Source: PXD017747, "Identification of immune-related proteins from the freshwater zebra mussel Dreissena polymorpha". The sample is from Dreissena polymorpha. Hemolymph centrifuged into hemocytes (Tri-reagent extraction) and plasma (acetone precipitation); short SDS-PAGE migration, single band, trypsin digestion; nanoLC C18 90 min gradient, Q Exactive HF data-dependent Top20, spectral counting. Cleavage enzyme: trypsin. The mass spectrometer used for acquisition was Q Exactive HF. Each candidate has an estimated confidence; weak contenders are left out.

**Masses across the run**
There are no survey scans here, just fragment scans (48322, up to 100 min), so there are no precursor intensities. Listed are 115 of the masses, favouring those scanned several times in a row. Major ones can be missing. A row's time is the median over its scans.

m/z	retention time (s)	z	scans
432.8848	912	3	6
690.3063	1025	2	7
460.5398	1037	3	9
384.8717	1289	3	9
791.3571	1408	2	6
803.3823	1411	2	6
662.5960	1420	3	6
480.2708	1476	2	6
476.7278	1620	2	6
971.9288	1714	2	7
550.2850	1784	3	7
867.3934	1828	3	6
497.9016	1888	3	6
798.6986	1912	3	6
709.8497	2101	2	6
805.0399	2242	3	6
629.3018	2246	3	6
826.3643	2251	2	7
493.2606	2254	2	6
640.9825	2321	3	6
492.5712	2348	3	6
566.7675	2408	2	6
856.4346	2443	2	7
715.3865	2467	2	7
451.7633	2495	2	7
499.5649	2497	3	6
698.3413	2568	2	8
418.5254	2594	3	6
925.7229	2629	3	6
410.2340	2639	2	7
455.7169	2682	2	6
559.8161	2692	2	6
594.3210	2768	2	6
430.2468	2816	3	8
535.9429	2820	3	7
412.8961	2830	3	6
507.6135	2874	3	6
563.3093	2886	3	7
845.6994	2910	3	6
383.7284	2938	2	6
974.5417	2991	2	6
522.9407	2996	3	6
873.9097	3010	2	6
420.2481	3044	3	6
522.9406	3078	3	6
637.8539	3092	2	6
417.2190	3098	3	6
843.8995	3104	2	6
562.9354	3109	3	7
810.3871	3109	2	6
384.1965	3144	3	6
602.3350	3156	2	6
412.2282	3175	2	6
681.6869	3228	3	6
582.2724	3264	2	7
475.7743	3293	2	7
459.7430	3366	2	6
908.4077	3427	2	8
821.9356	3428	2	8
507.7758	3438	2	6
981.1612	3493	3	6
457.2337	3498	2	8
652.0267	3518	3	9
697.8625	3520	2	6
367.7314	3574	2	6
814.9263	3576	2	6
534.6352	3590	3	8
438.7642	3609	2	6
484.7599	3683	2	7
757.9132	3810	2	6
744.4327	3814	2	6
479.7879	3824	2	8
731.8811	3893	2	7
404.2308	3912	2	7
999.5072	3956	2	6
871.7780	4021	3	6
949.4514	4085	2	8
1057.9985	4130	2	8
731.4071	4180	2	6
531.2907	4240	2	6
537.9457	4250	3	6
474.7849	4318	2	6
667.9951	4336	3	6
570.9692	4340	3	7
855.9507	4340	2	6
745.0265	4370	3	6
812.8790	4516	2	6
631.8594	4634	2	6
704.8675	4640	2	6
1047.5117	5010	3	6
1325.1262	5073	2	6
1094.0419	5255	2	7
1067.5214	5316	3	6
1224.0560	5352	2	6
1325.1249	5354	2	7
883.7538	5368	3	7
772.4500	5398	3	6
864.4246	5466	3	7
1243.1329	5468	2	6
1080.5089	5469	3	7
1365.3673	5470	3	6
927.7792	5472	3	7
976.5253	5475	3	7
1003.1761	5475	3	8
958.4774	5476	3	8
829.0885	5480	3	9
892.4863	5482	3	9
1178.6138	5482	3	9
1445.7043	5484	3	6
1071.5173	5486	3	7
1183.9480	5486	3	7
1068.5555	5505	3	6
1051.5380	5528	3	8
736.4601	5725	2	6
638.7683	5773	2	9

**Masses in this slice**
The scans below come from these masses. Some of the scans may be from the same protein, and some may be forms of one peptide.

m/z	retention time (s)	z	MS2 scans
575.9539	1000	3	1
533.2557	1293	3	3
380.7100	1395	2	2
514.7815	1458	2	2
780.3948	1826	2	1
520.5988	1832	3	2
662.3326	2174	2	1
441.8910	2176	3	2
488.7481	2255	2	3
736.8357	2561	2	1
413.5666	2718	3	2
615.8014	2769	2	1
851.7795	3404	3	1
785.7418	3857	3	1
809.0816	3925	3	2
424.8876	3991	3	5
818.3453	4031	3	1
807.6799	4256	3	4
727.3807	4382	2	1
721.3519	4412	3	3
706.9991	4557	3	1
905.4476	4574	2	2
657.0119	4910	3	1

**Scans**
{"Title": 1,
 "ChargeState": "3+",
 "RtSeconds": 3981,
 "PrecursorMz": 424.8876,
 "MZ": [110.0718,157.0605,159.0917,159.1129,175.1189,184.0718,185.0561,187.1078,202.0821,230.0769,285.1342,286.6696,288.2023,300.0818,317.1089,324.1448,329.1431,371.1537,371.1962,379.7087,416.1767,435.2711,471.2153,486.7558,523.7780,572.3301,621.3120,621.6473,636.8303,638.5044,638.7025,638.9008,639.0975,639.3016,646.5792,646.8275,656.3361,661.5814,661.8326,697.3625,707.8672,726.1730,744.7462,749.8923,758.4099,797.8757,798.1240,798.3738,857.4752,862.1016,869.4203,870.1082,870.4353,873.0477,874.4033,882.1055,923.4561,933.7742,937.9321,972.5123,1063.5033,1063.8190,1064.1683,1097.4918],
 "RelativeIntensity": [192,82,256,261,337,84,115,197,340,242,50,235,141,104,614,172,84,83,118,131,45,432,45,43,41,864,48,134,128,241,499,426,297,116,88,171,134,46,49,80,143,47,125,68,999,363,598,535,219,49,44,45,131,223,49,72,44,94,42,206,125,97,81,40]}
Assignment: VSNDVWHFLR
Probability correct: 99%
Competing matches: none
Source protein: phosphoenolpyruvate carboxykinase (GTP) (DPMN_174514, A0A9D4E6I1)
Fragment matches: imm. H at 110.0718; imm. W at 159.0917; a2 at 159.1129; y1 at 175.1189; b2 at 187.1078; y4^2+ at 286.6696; y2 at 288.2023; SND internal at 317.1089; NDV internal at 329.1431; y5-NH3^2+ at 371.1962; y5^2+ at 379.7087; b4 at 416.1767; y3 at 435.2711; WHF internal at 471.2153; y7^2+ at 486.7558; y4 at 572.3301; prec^2+ at 636.8303; y5 at 758.4099; y6 at 857.4752; y7 at 972.5123

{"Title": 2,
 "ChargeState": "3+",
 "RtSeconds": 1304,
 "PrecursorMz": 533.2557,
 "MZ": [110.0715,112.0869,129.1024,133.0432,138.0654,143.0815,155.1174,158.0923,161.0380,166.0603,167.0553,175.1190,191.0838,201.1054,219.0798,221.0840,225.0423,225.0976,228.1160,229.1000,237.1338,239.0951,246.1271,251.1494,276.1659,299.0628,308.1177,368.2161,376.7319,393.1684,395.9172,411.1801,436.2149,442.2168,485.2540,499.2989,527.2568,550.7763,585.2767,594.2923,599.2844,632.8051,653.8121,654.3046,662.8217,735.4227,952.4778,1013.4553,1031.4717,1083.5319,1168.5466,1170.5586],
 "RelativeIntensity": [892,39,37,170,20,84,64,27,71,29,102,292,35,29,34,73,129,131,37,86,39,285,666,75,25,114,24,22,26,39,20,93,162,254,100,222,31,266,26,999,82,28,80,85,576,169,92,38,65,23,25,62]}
Assignment: C[Carbamidomethyl]LHSMGC[Carbamidomethyl]PRPVQR
Probability correct: 99%
Competing matches: none
Source protein: phosphoenolpyruvate carboxykinase (GTP) (DPMN_174514, A0A9D4E6I1)
Fragment matches: imm. H at 110.0715; imm. R-NH3 at 112.0869; a1 at 133.0432; y1-NH3 at 158.0923; y1 at 175.1190; SM-CO internal at 191.0838; SM internal at 219.0798; HS internal at 225.0976; a2 at 246.1271; LH internal at 251.1494; y6-NH3^2+ at 368.2161; y6^2+ at 376.7319; b3-H2O at 393.1684; b3 at 411.1801; y11^3+ at 442.2168; y8^2+ at 485.2540; y4 at 499.2989; prec-H2O^3+ at 527.2568; y9^2+ at 550.7763; y10^2+ at 594.2923; y11-H2O^2+ at 653.8121; y11-NH3^2+ at 654.3046; y11^2+ at 662.8217; y6-NH3 at 735.4227; y8-NH3 at 952.4778; y10-NH3 at 1170.5586

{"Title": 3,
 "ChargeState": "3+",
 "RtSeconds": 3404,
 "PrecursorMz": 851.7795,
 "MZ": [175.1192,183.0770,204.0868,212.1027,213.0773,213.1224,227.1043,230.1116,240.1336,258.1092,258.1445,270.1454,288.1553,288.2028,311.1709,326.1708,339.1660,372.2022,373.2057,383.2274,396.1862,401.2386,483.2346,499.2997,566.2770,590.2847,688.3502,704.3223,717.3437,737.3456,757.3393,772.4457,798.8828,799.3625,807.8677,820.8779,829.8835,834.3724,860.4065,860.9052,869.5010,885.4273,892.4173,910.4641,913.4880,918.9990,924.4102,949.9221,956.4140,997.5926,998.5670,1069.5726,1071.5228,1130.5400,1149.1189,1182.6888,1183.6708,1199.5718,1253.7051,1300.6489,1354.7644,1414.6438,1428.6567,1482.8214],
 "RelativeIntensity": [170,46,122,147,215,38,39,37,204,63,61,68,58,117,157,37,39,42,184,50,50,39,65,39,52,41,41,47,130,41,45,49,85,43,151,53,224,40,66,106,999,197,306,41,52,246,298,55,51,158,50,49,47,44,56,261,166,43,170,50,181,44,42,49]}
Assignment: KESAATEPAWQTAGQKPGLQIWR
Probability correct: 99%
Competing matches: none
Source protein: a variant or close relative of Actin-modulator (DPMN_121119, A0A9D4GPX7)
Fragment matches: y1 at 175.1192; EP internal at 227.1043; b2-H2O at 240.1336; b2 at 258.1445; PAWQ internal at 483.2346; y8^2+ at 499.2997; b7 at 717.3437; y6 at 772.4457; y7 at 869.5010; b9 at 885.4273; y16^2+ at 918.9990; y8 at 997.5926; y19^2+ at 1069.5726; b10 at 1071.5228; y10 at 1182.6888; b11 at 1199.5718; y11 at 1253.7051; y12 at 1354.7644; b14 at 1428.6567; y13 at 1482.8214

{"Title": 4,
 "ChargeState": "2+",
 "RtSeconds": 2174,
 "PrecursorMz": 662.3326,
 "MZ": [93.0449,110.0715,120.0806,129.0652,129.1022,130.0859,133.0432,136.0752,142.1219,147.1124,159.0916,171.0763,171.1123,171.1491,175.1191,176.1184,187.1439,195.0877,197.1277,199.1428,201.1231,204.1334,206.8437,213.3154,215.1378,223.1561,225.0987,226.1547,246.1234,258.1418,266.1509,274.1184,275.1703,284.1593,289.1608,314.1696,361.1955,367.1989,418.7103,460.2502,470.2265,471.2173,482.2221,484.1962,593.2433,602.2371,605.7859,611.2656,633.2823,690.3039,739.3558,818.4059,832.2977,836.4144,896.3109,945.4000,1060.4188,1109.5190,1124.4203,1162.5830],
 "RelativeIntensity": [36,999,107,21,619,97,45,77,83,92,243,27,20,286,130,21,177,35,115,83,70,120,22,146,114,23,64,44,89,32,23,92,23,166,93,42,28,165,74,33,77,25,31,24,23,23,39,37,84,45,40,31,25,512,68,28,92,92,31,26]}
Assignment: ITSWPKEDYGK
Probability correct: 99%
Competing matches: none
Source protein: Actin-modulator (DPMN_121119, A0A9D4GPX7)
Fragment matches: y1-H2O at 129.1022; y1-NH3 at 130.0859; imm. Y at 136.0752; y1 at 147.1124; imm. W at 159.0916; a2 at 187.1439; b2-H2O at 197.1277; y2 at 204.1334; b2 at 215.1378; b3-H2O at 284.1593; y3 at 367.1989; y7^2+ at 418.7103; b8-H2O^2+ at 470.2265; y4 at 482.2221; y10^2+ at 605.7859; y5 at 611.2656; PKEDY internal at 633.2823; PKEDYG internal at 690.3039; y6 at 739.3558; y7-H2O at 818.4059; y7 at 836.4144; y9 at 1109.5190

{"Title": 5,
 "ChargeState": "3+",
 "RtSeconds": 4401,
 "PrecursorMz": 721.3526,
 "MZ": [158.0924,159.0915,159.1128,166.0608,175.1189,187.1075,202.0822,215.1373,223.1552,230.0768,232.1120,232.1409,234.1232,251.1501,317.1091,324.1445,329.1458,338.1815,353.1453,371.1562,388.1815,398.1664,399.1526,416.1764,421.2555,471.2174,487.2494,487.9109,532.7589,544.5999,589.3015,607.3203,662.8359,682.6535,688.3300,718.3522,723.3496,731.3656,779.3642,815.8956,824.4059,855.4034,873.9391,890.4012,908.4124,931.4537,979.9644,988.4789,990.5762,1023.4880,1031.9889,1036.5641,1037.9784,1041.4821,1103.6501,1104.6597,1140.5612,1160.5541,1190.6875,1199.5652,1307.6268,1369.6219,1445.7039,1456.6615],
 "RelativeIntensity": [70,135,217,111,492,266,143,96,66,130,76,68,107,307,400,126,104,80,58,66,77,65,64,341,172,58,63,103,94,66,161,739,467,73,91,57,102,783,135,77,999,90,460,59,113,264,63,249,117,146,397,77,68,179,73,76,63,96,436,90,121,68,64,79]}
Compared with scan 1, the neutral mass is about 889.40 Da heavier. The peaks in common include that scan's b2, b4 and y1. Shifted by that mass, divided by the ion's charge: scan 1's y4^2+ to 731.3656 (y12^2+ here), y5^2+ to 824.4059 (y13^2+ here), y7^2+ to 931.4537 (y15^2+ here).
Assignment: VSNDVWHFLREGDGEFVR
Probability correct: 99%
Competing matches: none
Source protein: phosphoenolpyruvate carboxykinase (GTP) (DPMN_174514, A0A9D4E6I1)
Fragment matches: y1-NH3 at 158.0924; imm. W at 159.0915; a2 at 159.1128; y1 at 175.1189; b2 at 187.1075; SN internal at 202.0822; ND internal at 230.0768; SND internal at 317.1091; WH internal at 324.1445; NDV internal at 329.1458; a4 at 388.1815; b4-H2O at 398.1664; b4-NH3 at 399.1526; b4 at 416.1764; y3 at 421.2555; WHF internal at 471.2174; y9^2+ at 532.7589; y10^2+ at 589.3015; y5 at 607.3203; y11^2+ at 662.8359; y17^3+ at 688.3300; y12^2+ at 731.3656; y7 at 779.3642; y13-NH3^2+ at 815.8956; y13^2+ at 824.4059; y14^2+ at 873.9391; y8-H2O at 890.4012; y8 at 908.4124; y15^2+ at 931.4537; y16-NH3^2+ at 979.9644; y16^2+ at 988.4789; y17^2+ at 1031.9889; y11-NH3 at 1307.6268

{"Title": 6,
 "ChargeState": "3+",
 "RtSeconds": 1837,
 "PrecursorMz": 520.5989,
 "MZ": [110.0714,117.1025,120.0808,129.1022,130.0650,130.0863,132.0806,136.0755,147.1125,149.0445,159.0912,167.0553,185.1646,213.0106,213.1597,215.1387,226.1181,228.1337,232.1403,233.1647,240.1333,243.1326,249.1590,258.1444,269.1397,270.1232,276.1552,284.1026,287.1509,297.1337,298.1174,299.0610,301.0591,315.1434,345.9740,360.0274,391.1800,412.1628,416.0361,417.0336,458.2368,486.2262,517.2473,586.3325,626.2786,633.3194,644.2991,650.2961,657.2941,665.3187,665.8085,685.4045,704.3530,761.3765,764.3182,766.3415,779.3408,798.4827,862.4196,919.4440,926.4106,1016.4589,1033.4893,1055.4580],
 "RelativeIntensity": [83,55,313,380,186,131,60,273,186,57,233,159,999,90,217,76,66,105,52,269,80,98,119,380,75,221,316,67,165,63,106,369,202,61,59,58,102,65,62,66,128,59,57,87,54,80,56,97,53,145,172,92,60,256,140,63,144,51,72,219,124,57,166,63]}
Assignment: LVQWNGTGANKDEK
Probability correct: 99%
Competing matches: none
Source protein: Actin-modulator (DPMN_121119, A0A9D4GPX7)
Fragment matches: y1-H2O at 129.1022; y1-NH3 at 130.0863; y1 at 147.1125; imm. W at 159.0912; a2 at 185.1646; b2 at 213.1597; VQ internal at 228.1337; y2-H2O at 258.1444; y2 at 276.1552; QW-CO internal at 287.1509; QW internal at 315.1434; y3 at 391.1800; y10^2+ at 517.2473; y5 at 633.3194; y12-H2O^2+ at 665.3187; y12-NH3^2+ at 665.8085; y6 at 704.3530; y7 at 761.3765; y8 at 862.4196; y9 at 919.4440; y10-NH3 at 1016.4589; y10 at 1033.4893

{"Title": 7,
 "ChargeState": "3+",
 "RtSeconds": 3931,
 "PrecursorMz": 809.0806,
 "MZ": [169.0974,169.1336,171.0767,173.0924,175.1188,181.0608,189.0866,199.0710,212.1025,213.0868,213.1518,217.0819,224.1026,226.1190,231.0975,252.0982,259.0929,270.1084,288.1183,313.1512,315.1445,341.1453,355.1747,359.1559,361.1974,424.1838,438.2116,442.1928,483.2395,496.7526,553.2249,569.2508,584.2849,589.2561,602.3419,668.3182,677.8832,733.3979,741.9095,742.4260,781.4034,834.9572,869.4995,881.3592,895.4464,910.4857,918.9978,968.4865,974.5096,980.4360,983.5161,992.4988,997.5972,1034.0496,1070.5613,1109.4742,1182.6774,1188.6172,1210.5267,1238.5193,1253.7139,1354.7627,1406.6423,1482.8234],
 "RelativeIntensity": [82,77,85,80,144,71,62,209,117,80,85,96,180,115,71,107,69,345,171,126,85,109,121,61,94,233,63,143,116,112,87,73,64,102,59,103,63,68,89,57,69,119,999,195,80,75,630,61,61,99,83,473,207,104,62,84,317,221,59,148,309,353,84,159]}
Relative to scan 3, the neutral mass is about 128.10 Da lighter. The peaks in common include scan 3's y1, y7, y8, y10, y11, y12, y13 and y16^2+.
Assignment: ESAATEPAWQTAGQKPGLQIWR
Probability correct: 99%
Competing matches: none
Source protein: a variant or close relative of Actin-modulator (DPMN_121119, A0A9D4GPX7)
Fragment matches: PA internal at 169.0974; AT internal at 173.0924; y1 at 175.1188; a2 at 189.0866; b2-H2O at 199.0710; TE-H2O internal at 213.0868; b2 at 217.0819; TE internal at 231.0975; b3-H2O at 270.1084; b3 at 288.1183; WQ internal at 315.1445; b4-H2O at 341.1453; PAW internal at 355.1747; b4 at 359.1559; y2 at 361.1974; b5-H2O at 442.1928; PAWQT internal at 584.2849; y4 at 602.3419; y12^2+ at 677.8832; y13-NH3^2+ at 733.3979; y13^2+ at 741.9095; y14^2+ at 834.9572; y7 at 869.4995; y16-NH3^2+ at 910.4857; y16^2+ at 918.9978; y17-H2O^2+ at 974.5096; y17^2+ at 983.5161; y8 at 997.5972; y18^2+ at 1034.0496; y10 at 1182.6774; y11 at 1253.7139; y12 at 1354.7627; y13 at 1482.8234

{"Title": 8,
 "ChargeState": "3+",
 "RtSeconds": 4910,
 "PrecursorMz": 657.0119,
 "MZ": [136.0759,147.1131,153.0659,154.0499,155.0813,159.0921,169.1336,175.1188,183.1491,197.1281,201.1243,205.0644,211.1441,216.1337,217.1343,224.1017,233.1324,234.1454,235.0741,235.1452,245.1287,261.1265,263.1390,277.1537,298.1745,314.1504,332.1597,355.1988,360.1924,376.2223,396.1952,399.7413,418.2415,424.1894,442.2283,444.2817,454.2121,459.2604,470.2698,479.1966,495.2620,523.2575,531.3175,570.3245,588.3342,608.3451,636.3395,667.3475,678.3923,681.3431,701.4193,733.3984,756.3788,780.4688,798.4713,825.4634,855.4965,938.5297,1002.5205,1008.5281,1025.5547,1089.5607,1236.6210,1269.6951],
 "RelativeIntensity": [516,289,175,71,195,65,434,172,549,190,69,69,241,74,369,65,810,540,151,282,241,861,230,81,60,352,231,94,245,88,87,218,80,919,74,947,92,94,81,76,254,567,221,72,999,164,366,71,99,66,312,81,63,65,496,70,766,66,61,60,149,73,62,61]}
Assignment: M[Oxidation]LYVIPFSM[Oxidation]GPIGSPLSK
Probability correct: 99%
Competing matches: none
Source protein: phosphoenolpyruvate carboxykinase (GTP) (DPMN_174514, A0A9D4E6I1)
Fragment matches: imm. Y at 136.0759; y1 at 147.1131; GP internal at 155.0813; IP-CO internal at 183.1491; b2-CH4SO at 197.1281; LS internal at 201.1243; M[Oxidation]G internal at 205.0644; IP internal at 211.1441; y2-H2O at 216.1337; PF-CO internal at 217.1343; a2 at 233.1324; y2 at 234.1454; SM[Oxidation] internal at 235.0741; YV-CO internal at 235.1452; PF internal at 245.1287; b2 at 261.1265; YV internal at 263.1390; LY internal at 277.1537; SPL internal at 298.1745; PFS-H2O internal at 314.1504; PFS internal at 332.1597; PIGS internal at 355.1988; b3-CH4SO at 360.1924; LYV internal at 376.2223; a3 at 396.1952; y8^2+ at 399.7413; b3 at 424.1894; y4 at 444.2817; b4-CH4SO at 459.2604; PFSM[Oxidation] internal at 479.1966; a4 at 495.2620; b4 at 523.2575; y5 at 531.3175; y6-H2O at 570.3245; y6 at 588.3342; a5 at 608.3451; b5 at 636.3395; y13^2+ at 667.3475; y7 at 701.4193; b6 at 733.3984; y8-H2O at 780.4688; y8 at 798.4713; y9 at 855.4965; y10-CH4SO at 938.5297; y10 at 1002.5205; y11 at 1089.5607; y12 at 1236.6210

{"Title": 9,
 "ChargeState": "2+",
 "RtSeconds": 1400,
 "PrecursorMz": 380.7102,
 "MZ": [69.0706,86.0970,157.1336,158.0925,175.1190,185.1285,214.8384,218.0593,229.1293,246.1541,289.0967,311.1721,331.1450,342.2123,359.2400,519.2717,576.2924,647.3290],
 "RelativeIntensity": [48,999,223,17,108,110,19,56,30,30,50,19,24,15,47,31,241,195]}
Assignment: IAGC[Carbamidomethyl]IAR
Probability correct: 99%
Competing matches: none
Source protein: phosphoenolpyruvate carboxykinase (GTP) (DPMN_174514, A0A9D4E6I1)
Fragment matches: imm. L/I at 86.0970; a2 at 157.1336; y1-NH3 at 158.0925; y1 at 175.1190; b2 at 185.1285; GC[Carbamidomethyl] internal at 218.0593; y2-NH3 at 229.1293; y2 at 246.1541; AGC[Carbamidomethyl] internal at 289.0967; GC[Carbamidomethyl]I internal at 331.1450; y3-NH3 at 342.2123; y3 at 359.2400; y4 at 519.2717; y5 at 576.2924; y6 at 647.3290

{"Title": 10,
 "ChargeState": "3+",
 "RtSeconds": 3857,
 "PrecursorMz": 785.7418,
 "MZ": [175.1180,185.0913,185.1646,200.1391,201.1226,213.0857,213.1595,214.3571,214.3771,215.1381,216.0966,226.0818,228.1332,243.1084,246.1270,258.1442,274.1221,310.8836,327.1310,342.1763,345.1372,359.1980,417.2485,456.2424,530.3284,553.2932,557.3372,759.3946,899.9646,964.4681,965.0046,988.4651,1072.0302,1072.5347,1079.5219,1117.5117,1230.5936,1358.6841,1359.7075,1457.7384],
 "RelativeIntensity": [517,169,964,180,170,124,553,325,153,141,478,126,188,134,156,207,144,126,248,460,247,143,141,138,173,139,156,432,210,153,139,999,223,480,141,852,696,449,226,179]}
Assignment: VLSQEAGNVVKLEGGDNDLLER
Probability correct: 99%
Competing matches: none
Source protein: Adenylosuccinate lyase (DPMN_026088, A0A9D4LRW3)
Fragment matches: y1 at 175.1180; a2 at 185.1646; LS internal at 201.1226; b2 at 213.1595; SQ internal at 216.0966; AGN internal at 243.1084; SQE-H2O internal at 327.1310; AGNV internal at 342.1763; SQE internal at 345.1372; y3 at 417.2485; NDLL internal at 456.2424; y4 at 530.3284; y6 at 759.3946; y17^2+ at 899.9646; y9 at 988.4651; y20^2+ at 1072.0302; y20^2+ iso1 at 1072.5347; y10 at 1117.5117; y11 at 1230.5936; y12 at 1358.6841; y13 at 1457.7384

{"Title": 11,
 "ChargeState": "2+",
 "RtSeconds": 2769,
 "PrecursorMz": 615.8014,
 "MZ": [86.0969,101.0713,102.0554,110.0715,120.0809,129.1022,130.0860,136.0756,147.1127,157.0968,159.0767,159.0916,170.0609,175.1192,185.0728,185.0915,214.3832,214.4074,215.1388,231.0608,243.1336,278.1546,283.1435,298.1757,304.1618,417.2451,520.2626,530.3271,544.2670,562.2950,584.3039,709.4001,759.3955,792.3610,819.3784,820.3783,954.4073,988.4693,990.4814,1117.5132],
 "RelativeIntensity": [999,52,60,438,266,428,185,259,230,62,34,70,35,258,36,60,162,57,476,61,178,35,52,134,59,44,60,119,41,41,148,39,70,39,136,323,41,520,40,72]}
Compared with scan 10, the neutral mass is about 1124.62 Da lighter. The peaks in common include scan 10's y1, y3, y4, y6, y9 and y10.
Assignment: LEGGDNDLLER
Probability correct: 99%
Competing matches: none
Source protein: Adenylosuccinate lyase (DPMN_026088, A0A9D4LRW3)
Fragment matches: imm. L/I at 86.0969; imm. E at 102.0554; y1 at 175.1192; a2 at 215.1388; b2 at 243.1336; y2 at 304.1618; y3 at 417.2451; y4 at 530.3271; y6 at 759.3955; y9 at 988.4693; y10 at 1117.5132

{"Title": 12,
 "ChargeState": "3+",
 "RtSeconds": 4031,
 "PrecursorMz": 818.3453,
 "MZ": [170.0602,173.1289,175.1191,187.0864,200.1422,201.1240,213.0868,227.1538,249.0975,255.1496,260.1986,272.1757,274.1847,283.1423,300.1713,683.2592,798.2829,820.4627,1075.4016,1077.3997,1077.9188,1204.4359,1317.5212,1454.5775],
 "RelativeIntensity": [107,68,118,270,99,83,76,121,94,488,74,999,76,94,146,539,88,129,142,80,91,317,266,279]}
Assignment: WISPDEAAEHLENYDGC[Carbamidomethyl]M[Dioxidation]AGR
Probability correct: 40%
Competing matches: none
Source protein: phosphoenolpyruvate carboxykinase (GTP) (DPMN_174514, A0A9D4E6I1), if the peptide is right
Fragment matches: IS-CO internal at 173.1289; y1 at 175.1191; IS internal at 201.1240; PD internal at 213.0868; a2 at 272.1757; b2 at 300.1713; y6 at 683.2592; y7 at 798.2829; y9 at 1075.4016; y10 at 1204.4359; y11 at 1317.5212; y12 at 1454.5775

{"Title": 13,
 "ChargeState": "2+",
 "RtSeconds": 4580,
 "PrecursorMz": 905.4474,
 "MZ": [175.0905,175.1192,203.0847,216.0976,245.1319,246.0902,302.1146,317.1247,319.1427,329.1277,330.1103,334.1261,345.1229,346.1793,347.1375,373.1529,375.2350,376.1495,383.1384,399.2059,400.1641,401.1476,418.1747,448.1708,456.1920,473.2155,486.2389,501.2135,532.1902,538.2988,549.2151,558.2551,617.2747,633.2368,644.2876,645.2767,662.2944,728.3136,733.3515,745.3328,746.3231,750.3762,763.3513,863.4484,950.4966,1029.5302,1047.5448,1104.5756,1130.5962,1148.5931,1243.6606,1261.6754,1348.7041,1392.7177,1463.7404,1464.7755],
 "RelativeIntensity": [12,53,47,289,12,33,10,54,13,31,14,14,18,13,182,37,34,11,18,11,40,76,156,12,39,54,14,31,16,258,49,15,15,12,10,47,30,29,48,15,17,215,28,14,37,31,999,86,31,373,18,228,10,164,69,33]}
Assignment: TNMAMLTPSIPDYTVR
Probability correct: 99%
Competing matches: none
Source protein: phosphoenolpyruvate carboxykinase (GTP) (DPMN_174514, A0A9D4E6I1)
Fragment matches: MA-CO internal at 175.0905; y1 at 175.1192; MA internal at 203.0847; b2 at 216.0976; ML internal at 245.1319; NM internal at 246.0902; NMA internal at 317.1247; a3 at 319.1427; b3-H2O at 329.1277; b3-NH3 at 330.1103; MAM internal at 334.1261; MLT internal at 346.1793; b3 at 347.1375; y3 at 375.2350; PDY internal at 376.1495; b4-H2O at 400.1641; b4-NH3 at 401.1476; b4 at 418.1747; NMAM internal at 448.1708; b5-NH3 at 532.1902; y4 at 538.2988; b5 at 549.2151; b6-H2O at 644.2876; b6-NH3 at 645.2767; b6 at 662.2944; y6-NH3 at 733.3515; b7-H2O at 745.3328; b7-NH3 at 746.3231; y6 at 750.3762; b7 at 763.3513; y8 at 950.4966; y9-H2O at 1029.5302; y9 at 1047.5448; y10 at 1148.5931; y11-H2O at 1243.6606; y11 at 1261.6754; y12 at 1392.7177

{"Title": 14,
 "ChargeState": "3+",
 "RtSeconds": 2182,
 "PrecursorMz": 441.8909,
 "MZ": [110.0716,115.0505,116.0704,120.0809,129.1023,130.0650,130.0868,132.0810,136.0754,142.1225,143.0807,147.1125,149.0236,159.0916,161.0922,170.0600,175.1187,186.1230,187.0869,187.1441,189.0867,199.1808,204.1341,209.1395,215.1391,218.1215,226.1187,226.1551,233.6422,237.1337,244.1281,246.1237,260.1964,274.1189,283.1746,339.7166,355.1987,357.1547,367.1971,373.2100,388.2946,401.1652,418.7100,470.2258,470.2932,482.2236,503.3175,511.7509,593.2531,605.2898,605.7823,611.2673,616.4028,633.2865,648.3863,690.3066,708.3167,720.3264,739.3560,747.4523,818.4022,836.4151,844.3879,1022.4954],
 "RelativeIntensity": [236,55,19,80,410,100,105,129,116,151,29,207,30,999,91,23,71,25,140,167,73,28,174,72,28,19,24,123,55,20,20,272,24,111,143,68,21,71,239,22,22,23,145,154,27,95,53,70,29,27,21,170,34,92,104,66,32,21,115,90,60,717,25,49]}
Same neutral mass as scan 4, in a different charge state and at about the same time. Shared peaks include that scan's y1, y2, y3, y4, y5, y6, y7 and y7^2+.
Assignment: ITSWPKEDYGK
Probability correct: 99%
Competing matches: none
Source protein: Actin-modulator (DPMN_121119, A0A9D4GPX7)
Fragment matches: y1-H2O at 129.1023; y1-NH3 at 130.0868; imm. Y at 136.0754; y1 at 147.1125; imm. W at 159.0916; TS-CO internal at 161.0922; y2-H2O at 186.1230; a2 at 187.1441; TS internal at 189.0867; y2 at 204.1341; b2 at 215.1391; PK internal at 226.1551; SW-CO internal at 246.1237; SW internal at 274.1189; PKE internal at 355.1987; y3 at 367.1971; y7^2+ at 418.7100; PKED internal at 470.2258; y4 at 482.2236; y8^2+ at 511.7509; y5-H2O at 593.2531; y5 at 611.2673; PKEDY internal at 633.2865; PKEDYG internal at 690.3066; y6 at 739.3560; y7-H2O at 818.4022; y7 at 836.4151; y8 at 1022.4954

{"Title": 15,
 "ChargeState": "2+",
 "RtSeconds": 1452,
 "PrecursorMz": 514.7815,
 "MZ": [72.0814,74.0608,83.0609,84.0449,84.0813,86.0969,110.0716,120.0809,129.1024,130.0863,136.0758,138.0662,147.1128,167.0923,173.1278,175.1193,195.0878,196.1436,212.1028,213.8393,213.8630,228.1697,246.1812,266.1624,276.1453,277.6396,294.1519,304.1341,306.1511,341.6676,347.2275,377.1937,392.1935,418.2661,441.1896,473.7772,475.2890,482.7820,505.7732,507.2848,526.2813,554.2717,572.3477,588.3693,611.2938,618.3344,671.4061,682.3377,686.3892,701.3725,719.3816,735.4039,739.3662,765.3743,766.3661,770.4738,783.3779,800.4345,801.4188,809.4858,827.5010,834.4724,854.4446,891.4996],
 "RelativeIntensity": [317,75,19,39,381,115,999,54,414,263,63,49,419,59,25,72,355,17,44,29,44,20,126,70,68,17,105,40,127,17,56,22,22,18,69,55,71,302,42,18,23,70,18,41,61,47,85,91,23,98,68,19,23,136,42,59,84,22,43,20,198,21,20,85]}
Assignment: HGVM[Oxidation]IGATVK
Probability correct: 99%
Competing matches: none
Source protein: phosphoenolpyruvate carboxykinase (GTP) (DPMN_174514, A0A9D4E6I1)
Fragment matches: imm. V at 72.0814; imm. T at 74.0608; imm. K-NH3 at 84.0813; imm. L/I at 86.0969; imm. H at 110.0716; y1-H2O at 129.1024; y1-NH3 at 130.0863; y1 at 147.1128; a2 at 167.0923; b2 at 195.0878; y2-H2O at 228.1697; y2 at 246.1812; a3 at 266.1624; b3-H2O at 276.1453; b5^2+ at 277.6396; b3 at 294.1519; GVM[Oxidation] internal at 304.1341; b6^2+ at 306.1511; b7^2+ at 341.6676; y3 at 347.2275; b4-CH4SO at 377.1937; b8^2+ at 392.1935; y4 at 418.2661; b4 at 441.1896; y5 at 475.2890; prec-CH4SO^2+ at 482.7820; prec-H2O^2+ at 505.7732; a5 at 526.2813; b5 at 554.2717; y6 at 588.3693; b6 at 611.2938; b7-CH4SO at 618.3344; y7-CH4SO at 671.4061; b7 at 682.3377; b8-CH4SO at 719.3816; y7 at 735.4039; b8-H2O at 765.3743; y8-CH4SO at 770.4738; b8 at 783.3779; y9-CH4SO at 827.5010; y8 at 834.4724; y9 at 891.4996

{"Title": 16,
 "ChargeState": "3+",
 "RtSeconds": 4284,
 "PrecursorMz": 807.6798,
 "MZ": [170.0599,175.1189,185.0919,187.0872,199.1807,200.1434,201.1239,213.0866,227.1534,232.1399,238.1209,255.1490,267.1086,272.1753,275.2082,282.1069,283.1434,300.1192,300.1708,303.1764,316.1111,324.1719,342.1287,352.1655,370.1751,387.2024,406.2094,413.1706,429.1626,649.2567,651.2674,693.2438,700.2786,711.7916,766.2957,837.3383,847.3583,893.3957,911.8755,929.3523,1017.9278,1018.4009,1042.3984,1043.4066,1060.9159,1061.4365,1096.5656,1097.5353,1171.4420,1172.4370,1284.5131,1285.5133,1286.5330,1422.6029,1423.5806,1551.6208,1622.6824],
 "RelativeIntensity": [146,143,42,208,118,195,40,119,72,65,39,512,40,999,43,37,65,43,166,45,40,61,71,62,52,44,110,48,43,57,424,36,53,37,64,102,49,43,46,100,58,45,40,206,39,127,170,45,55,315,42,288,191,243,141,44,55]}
Assignment: WISPDEAAEHLENYDGC[Carbamidomethyl]MAGR
Probability correct: 99%
Competing matches: none
Source protein: phosphoenolpyruvate carboxykinase (GTP) (DPMN_174514, A0A9D4E6I1)
Fragment matches: y1 at 175.1189; SP internal at 185.0919; IS internal at 201.1239; PD internal at 213.0866; y2 at 232.1399; EH internal at 267.1086; a2 at 272.1753; SPD-H2O internal at 282.1069; SPD internal at 300.1192; b2 at 300.1708; y3 at 303.1764; DEA internal at 316.1111; PDE internal at 342.1287; b3 at 387.2024; SPDE internal at 429.1626; y6 at 651.2674; y12^2+ at 711.7916; y7 at 766.2957; y15^2+ at 847.3583; y16^2+ at 911.8755; y8 at 929.3523; y18^2+ at 1017.9278; y9 at 1043.4066; y19^2+ at 1061.4365; y10 at 1172.4370; y11 at 1285.5133; y12 at 1422.6029; y13 at 1551.6208; y14 at 1622.6824

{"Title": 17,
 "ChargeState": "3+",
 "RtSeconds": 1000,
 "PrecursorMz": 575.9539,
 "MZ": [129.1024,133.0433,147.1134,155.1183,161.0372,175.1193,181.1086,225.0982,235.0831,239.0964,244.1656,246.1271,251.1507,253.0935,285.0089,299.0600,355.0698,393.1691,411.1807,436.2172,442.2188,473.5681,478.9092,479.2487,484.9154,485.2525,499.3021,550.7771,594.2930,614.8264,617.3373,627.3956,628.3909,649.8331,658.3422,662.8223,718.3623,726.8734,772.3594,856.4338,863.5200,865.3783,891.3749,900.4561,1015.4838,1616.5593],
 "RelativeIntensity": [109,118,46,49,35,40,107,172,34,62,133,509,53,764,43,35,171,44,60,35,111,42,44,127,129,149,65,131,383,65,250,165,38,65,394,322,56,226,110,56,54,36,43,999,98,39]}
Compared with scan 2, the neutral mass is about 128.09 Da heavier. The peaks in common include scan 2's b3. Shifted by that mass, divided by the ion's charge: that scan's y4 to 627.3956 (y5 here), y9^2+ to 614.8264 (y10^2+ here), y10^2+ to 658.3422 (y11^2+ here), y11^2+ to 726.8734 (y12^2+ here), y11^3+ to 484.9154 (y12^3+ here).
Assignment: C[Carbamidomethyl]LHSMGC[Carbamidomethyl]PRPVQRK
Probability correct: 90%
Competing matches: none
Source protein: phosphoenolpyruvate carboxykinase (GTP) (DPMN_174514, A0A9D4E6I1)
Fragment matches: y1-H2O at 129.1024; a1 at 133.0433; y1 at 147.1134; a2 at 246.1271; b3-H2O at 393.1691; b3 at 411.1807; y12^3+ at 484.9154; y12^3+ iso1 at 485.2525; y10^2+ at 614.8264; y5 at 627.3956; y11-NH3^2+ at 649.8331; y11^2+ at 658.3422; y12-NH3^2+ at 718.3623; y12^2+ at 726.8734; y7-NH3 at 863.5200

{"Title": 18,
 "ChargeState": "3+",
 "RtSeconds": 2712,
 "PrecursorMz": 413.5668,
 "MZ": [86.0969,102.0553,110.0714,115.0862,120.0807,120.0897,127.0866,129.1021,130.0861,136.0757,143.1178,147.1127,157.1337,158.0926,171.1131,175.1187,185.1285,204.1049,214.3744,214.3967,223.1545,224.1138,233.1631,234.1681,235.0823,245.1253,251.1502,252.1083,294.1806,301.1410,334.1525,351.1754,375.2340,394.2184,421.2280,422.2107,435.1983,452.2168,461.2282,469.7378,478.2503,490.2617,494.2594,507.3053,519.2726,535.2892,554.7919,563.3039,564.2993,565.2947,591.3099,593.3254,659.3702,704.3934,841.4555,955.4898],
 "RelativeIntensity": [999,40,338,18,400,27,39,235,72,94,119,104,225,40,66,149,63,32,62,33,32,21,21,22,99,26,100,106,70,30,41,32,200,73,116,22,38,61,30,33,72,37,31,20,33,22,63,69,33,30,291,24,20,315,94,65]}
Assignment: LAVNHLTDLSR
Probability correct: 99%
Competing matches: none
Source protein: Counting factor associated protein D (DPMN_137614, A0A9D4JHU1)
Fragment matches: imm. L/I at 86.0969; imm. H at 110.0714; AV-CO internal at 143.1178; a2 at 157.1337; y1-NH3 at 158.0926; AV internal at 171.1131; y1 at 175.1187; b2 at 185.1285; HL-CO internal at 223.1545; NH-CO internal at 224.1138; y2-NH3 at 245.1253; HL internal at 251.1502; NH internal at 252.1083; VNH internal at 351.1754; y3 at 375.2340; y7^2+ at 421.2280; y8-NH3^2+ at 469.7378; y8^2+ at 478.2503; y4 at 490.2617; y9-NH3^2+ at 519.2726; y10-NH3^2+ at 554.7919; y10^2+ at 563.3039; y5 at 591.3099; y6 at 704.3934; y7 at 841.4555; y8 at 955.4898

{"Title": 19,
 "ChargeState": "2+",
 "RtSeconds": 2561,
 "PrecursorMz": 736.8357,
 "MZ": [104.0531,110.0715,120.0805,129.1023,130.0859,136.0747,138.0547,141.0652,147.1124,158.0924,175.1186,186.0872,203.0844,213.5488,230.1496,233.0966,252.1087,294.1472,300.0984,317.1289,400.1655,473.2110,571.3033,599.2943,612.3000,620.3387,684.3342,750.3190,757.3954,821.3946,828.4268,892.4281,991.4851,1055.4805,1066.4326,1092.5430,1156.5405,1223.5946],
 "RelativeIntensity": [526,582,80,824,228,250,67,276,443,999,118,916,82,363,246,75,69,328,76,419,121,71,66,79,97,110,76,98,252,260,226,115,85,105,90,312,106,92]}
Assignment: NAMTYAHNYLM[Oxidation]K
Probability correct: 99%
Competing matches: none
Source protein: Actin-modulator (DPMN_121119, A0A9D4GPX7)
Fragment matches: imm. M at 104.0531; imm. H at 110.0715; y1-H2O at 129.1023; y1-NH3 at 130.0859; imm. Y at 136.0747; y1 at 147.1124; a2 at 158.0924; b2 at 186.0872; AM internal at 203.0844; y2-CH4SO at 230.1496; MT internal at 233.0966; HN internal at 252.1087; y2 at 294.1472; b3-NH3 at 300.0984; b3 at 317.1289; b4-H2O at 400.1655; TYAH internal at 473.2110; y5-CH4SO at 620.3387; y5 at 684.3342; y6-CH4SO at 757.3954; y6 at 821.3946; y7 at 892.4281; y8 at 1055.4805; b9 at 1066.4326; y9-CH4SO at 1092.5430; y9 at 1156.5405

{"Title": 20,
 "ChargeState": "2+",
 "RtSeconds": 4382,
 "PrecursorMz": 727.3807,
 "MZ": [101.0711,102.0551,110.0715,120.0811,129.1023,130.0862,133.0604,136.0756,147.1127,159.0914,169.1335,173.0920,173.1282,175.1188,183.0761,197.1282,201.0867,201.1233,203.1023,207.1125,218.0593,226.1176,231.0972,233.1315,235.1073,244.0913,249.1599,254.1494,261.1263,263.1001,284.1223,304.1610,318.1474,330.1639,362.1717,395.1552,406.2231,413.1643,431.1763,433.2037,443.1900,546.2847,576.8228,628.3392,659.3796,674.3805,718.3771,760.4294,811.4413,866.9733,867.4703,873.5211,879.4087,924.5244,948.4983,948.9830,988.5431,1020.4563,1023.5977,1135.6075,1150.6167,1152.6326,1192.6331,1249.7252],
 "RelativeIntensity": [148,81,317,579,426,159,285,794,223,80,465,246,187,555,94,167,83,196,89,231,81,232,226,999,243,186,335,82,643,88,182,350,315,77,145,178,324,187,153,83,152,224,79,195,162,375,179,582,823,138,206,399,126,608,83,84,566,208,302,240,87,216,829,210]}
Assignment: EATEVIHKLEER
Probability correct: 90%
Competing matches: none
Source protein: phosphoenolpyruvate carboxykinase (GTP) (DPMN_174514, A0A9D4E6I1)
Fragment matches: a1 at 102.0551; imm. H at 110.0715; a2 at 173.0920; y1 at 175.1188; b2-H2O at 183.0761; b2 at 201.0867; b3-H2O at 284.1223; y2 at 304.1610; TEV internal at 330.1639; y6^2+ at 406.2231; b4-H2O at 413.1643; b4 at 431.1763; y3 at 433.2037; y4 at 546.2847; y9^2+ at 576.8228; y5 at 674.3805; prec-H2O^2+ at 718.3771; y6 at 811.4413; y7 at 924.5244; y8 at 1023.5977; y9-NH3 at 1135.6075; b10 at 1150.6167; y9 at 1152.6326

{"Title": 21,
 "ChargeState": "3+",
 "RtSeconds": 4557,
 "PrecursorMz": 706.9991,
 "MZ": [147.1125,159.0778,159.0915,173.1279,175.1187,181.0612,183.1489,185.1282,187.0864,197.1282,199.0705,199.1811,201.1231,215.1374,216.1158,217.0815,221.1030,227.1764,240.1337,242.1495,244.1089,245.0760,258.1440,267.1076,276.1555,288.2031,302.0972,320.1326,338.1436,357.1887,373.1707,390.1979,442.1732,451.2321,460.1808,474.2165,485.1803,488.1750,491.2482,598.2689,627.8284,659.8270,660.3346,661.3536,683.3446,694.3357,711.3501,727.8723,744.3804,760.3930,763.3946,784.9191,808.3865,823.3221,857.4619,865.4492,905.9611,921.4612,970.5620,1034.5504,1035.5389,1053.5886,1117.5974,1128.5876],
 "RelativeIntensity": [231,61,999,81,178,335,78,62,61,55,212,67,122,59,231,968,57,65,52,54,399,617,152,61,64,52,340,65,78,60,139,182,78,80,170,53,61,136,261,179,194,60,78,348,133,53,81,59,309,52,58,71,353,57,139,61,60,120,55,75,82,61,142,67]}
Assignment: DEGWLAEHM[Oxidation]LIM[Oxidation]GLTNEK
Probability correct: 99%
Competing matches: none
Source protein: phosphoenolpyruvate carboxykinase (GTP) (DPMN_174514, A0A9D4E6I1)
Fragment matches: y1 at 147.1125; imm. W at 159.0915; LA internal at 185.1282; y3-NH3^2+ at 187.0864; LT-H2O internal at 197.1282; LI-CO internal at 199.1811; LT internal at 215.1374; a2 at 217.0815; LI internal at 227.1764; GW internal at 244.1089; b2 at 245.0760; y2-H2O at 258.1440; EH internal at 267.1076; y2 at 276.1555; b3 at 302.0972; AEH-H2O internal at 320.1326; AEH internal at 338.1436; GWL internal at 357.1887; y3-NH3 at 373.1707; y3 at 390.1979; LAEH internal at 451.2321; a4 at 460.1808; y4-NH3 at 474.2165; AEHM[Oxidation] internal at 485.1803; b4 at 488.1750; y4 at 491.2482; y11-CH4SO^2+ at 627.8284; y11^2+ at 659.8270; y11^2+ iso1 at 660.3346; y6 at 661.3536; y7 at 808.3865; y8 at 921.4612; y9 at 1034.5504; y10-CH4SO at 1117.5974

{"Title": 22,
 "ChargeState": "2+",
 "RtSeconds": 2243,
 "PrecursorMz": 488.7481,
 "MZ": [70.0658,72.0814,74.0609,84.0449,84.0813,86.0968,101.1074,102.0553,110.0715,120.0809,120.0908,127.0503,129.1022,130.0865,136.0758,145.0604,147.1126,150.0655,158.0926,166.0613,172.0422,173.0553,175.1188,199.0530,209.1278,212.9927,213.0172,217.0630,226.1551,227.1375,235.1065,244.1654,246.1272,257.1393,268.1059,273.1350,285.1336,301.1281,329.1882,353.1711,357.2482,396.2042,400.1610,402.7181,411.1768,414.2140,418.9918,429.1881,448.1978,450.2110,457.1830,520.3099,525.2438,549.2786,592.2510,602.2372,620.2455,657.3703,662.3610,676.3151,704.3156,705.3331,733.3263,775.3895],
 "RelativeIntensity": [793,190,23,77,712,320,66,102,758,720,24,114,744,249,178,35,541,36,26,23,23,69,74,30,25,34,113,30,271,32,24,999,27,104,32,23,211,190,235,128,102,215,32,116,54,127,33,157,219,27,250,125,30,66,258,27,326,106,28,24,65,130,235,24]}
Assignment: GDFHYLPK
Probability correct: 99%
Competing matches: none
Source protein: phosphoenolpyruvate carboxykinase (GTP) (DPMN_174514, A0A9D4E6I1)
Fragment matches: imm. P at 70.0658; imm. K-NH3 at 84.0813; imm. L/I at 86.0968; imm. K at 101.1074; imm. H at 110.0715; imm. F at 120.0809; y1-H2O at 129.1022; y1-NH3 at 130.0865; imm. Y at 136.0758; a2 at 145.0604; y1 at 147.1126; b2 at 173.0553; y2-H2O at 226.1551; y2-NH3 at 227.1375; y2 at 244.1654; FH-CO internal at 257.1393; HY-CO internal at 273.1350; FH internal at 285.1336; HY internal at 301.1281; y5^2+ at 329.1882; y3 at 357.2482; DFH internal at 400.1610; y6^2+ at 402.7181; HYL internal at 414.2140; a4 at 429.1881; FHY internal at 448.1978; b4 at 457.1830; y4 at 520.3099; a5 at 592.2510; b5-H2O at 602.2372; b5 at 620.2455; y5 at 657.3703; a6 at 705.3331; b6 at 733.3263

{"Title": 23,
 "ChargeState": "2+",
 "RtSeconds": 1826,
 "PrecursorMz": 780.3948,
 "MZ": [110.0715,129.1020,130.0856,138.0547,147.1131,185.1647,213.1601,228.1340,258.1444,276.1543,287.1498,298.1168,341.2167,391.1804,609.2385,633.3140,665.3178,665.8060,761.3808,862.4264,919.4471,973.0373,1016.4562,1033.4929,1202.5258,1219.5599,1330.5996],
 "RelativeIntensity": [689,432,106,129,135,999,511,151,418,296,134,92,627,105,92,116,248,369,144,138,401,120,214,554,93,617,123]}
Same neutral mass as scan 6, at another charge and at about the same time. Recurring here: that scan's y1, y2, y3, y5, y7, y8, y9 and y10.
Assignment: LVQWNGTGANKDEK
Probability correct: 99%
Competing matches: none
Source protein: Actin-modulator (DPMN_121119, A0A9D4GPX7)
Fragment matches: y1-H2O at 129.1020; y1-NH3 at 130.0856; y1 at 147.1131; a2 at 185.1647; b2 at 213.1601; VQ internal at 228.1340; y2-H2O at 258.1444; y2 at 276.1543; b3 at 341.2167; y3 at 391.1804; y5 at 633.3140; y12-H2O^2+ at 665.3178; y12-NH3^2+ at 665.8060; y7 at 761.3808; y8 at 862.4264; y9 at 919.4471; y10-NH3 at 1016.4562; y10 at 1033.4929; y11-NH3 at 1202.5258; y11 at 1219.5599; y12-NH3 at 1330.5996

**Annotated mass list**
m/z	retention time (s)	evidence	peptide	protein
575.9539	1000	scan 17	C[Carbamidomethyl]LHSMGC[Carbamidomethyl]PRPVQRK	phosphoenolpyruvate carboxykinase (GTP) (A0A9D4E6I1)
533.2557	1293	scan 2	C[Carbamidomethyl]LHSMGC[Carbamidomethyl]PRPVQR	phosphoenolpyruvate carboxykinase (GTP) (A0A9D4E6I1)
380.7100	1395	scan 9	IAGC[Carbamidomethyl]IAR	phosphoenolpyruvate carboxykinase (GTP) (A0A9D4E6I1)
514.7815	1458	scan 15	HGVM[Oxidation]IGATVK	phosphoenolpyruvate carboxykinase (GTP) (A0A9D4E6I1)
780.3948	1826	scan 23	LVQWNGTGANKDEK	Actin-modulator (A0A9D4GPX7)
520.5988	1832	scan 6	LVQWNGTGANKDEK	Actin-modulator (A0A9D4GPX7)
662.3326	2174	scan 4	ITSWPKEDYGK	Actin-modulator (A0A9D4GPX7)
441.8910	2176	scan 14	ITSWPKEDYGK	Actin-modulator (A0A9D4GPX7)
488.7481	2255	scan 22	GDFHYLPK	phosphoenolpyruvate carboxykinase (GTP) (A0A9D4E6I1)
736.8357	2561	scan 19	NAMTYAHNYLM[Oxidation]K	Actin-modulator (A0A9D4GPX7)
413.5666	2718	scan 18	LAVNHLTDLSR	Counting factor associated protein D (A0A9D4JHU1)
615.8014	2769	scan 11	LEGGDNDLLER	Adenylosuccinate lyase (A0A9D4LRW3)
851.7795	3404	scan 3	KESAATEPAWQTAGQKPGLQIWR	a variant or close relative of Actin-modulator (A0A9D4GPX7)
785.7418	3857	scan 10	VLSQEAGNVVKLEGGDNDLLER	Adenylosuccinate lyase (A0A9D4LRW3)
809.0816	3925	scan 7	ESAATEPAWQTAGQKPGLQIWR	a variant or close relative of Actin-modulator (A0A9D4GPX7)
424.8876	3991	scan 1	VSNDVWHFLR	phosphoenolpyruvate carboxykinase (GTP) (A0A9D4E6I1)
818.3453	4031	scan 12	WISPDEAAEHLENYDGC[Carbamidomethyl]M[Dioxidation]AGR (only a guess)	phosphoenolpyruvate carboxykinase (GTP) (A0A9D4E6I1), if the peptide is right
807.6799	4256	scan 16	WISPDEAAEHLENYDGC[Carbamidomethyl]MAGR	phosphoenolpyruvate carboxykinase (GTP) (A0A9D4E6I1)
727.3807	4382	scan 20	EATEVIHKLEER	phosphoenolpyruvate carboxykinase (GTP) (A0A9D4E6I1)
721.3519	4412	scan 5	VSNDVWHFLREGDGEFVR	phosphoenolpyruvate carboxykinase (GTP) (A0A9D4E6I1)
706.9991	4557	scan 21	DEGWLAEHM[Oxidation]LIM[Oxidation]GLTNEK	phosphoenolpyruvate carboxykinase (GTP) (A0A9D4E6I1)
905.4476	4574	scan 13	TNMAMLTPSIPDYTVR	phosphoenolpyruvate carboxykinase (GTP) (A0A9D4E6I1)
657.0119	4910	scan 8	M[Oxidation]LYVIPFSM[Oxidation]GPIGSPLSK	phosphoenolpyruvate carboxykinase (GTP) (A0A9D4E6I1)

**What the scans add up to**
- Scans 1, 2, 5, 8, 9, 13, 15, 16, 17, 20, 21 and 22: 12 peptides of phosphoenolpyruvate carboxykinase (GTP) (DPMN_174514, A0A9D4E6I1). These scans cover residues 36-43, 70-81, 135-173, 194-225, 270-294, 312-327 and 473-482 of its 650 residues. Scan 12 may belong here too.
- Scans 3, 4, 6, 7, 14, 19 and 23: 5 peptides of Actin-modulator (DPMN_121119, A0A9D4GPX7) or of its close relatives.
- Scans 10 and 11: 2 peptides of Adenylosuccinate lyase (DPMN_026088, A0A9D4LRW3). These scans cover residues 445-466 of its 524 residues.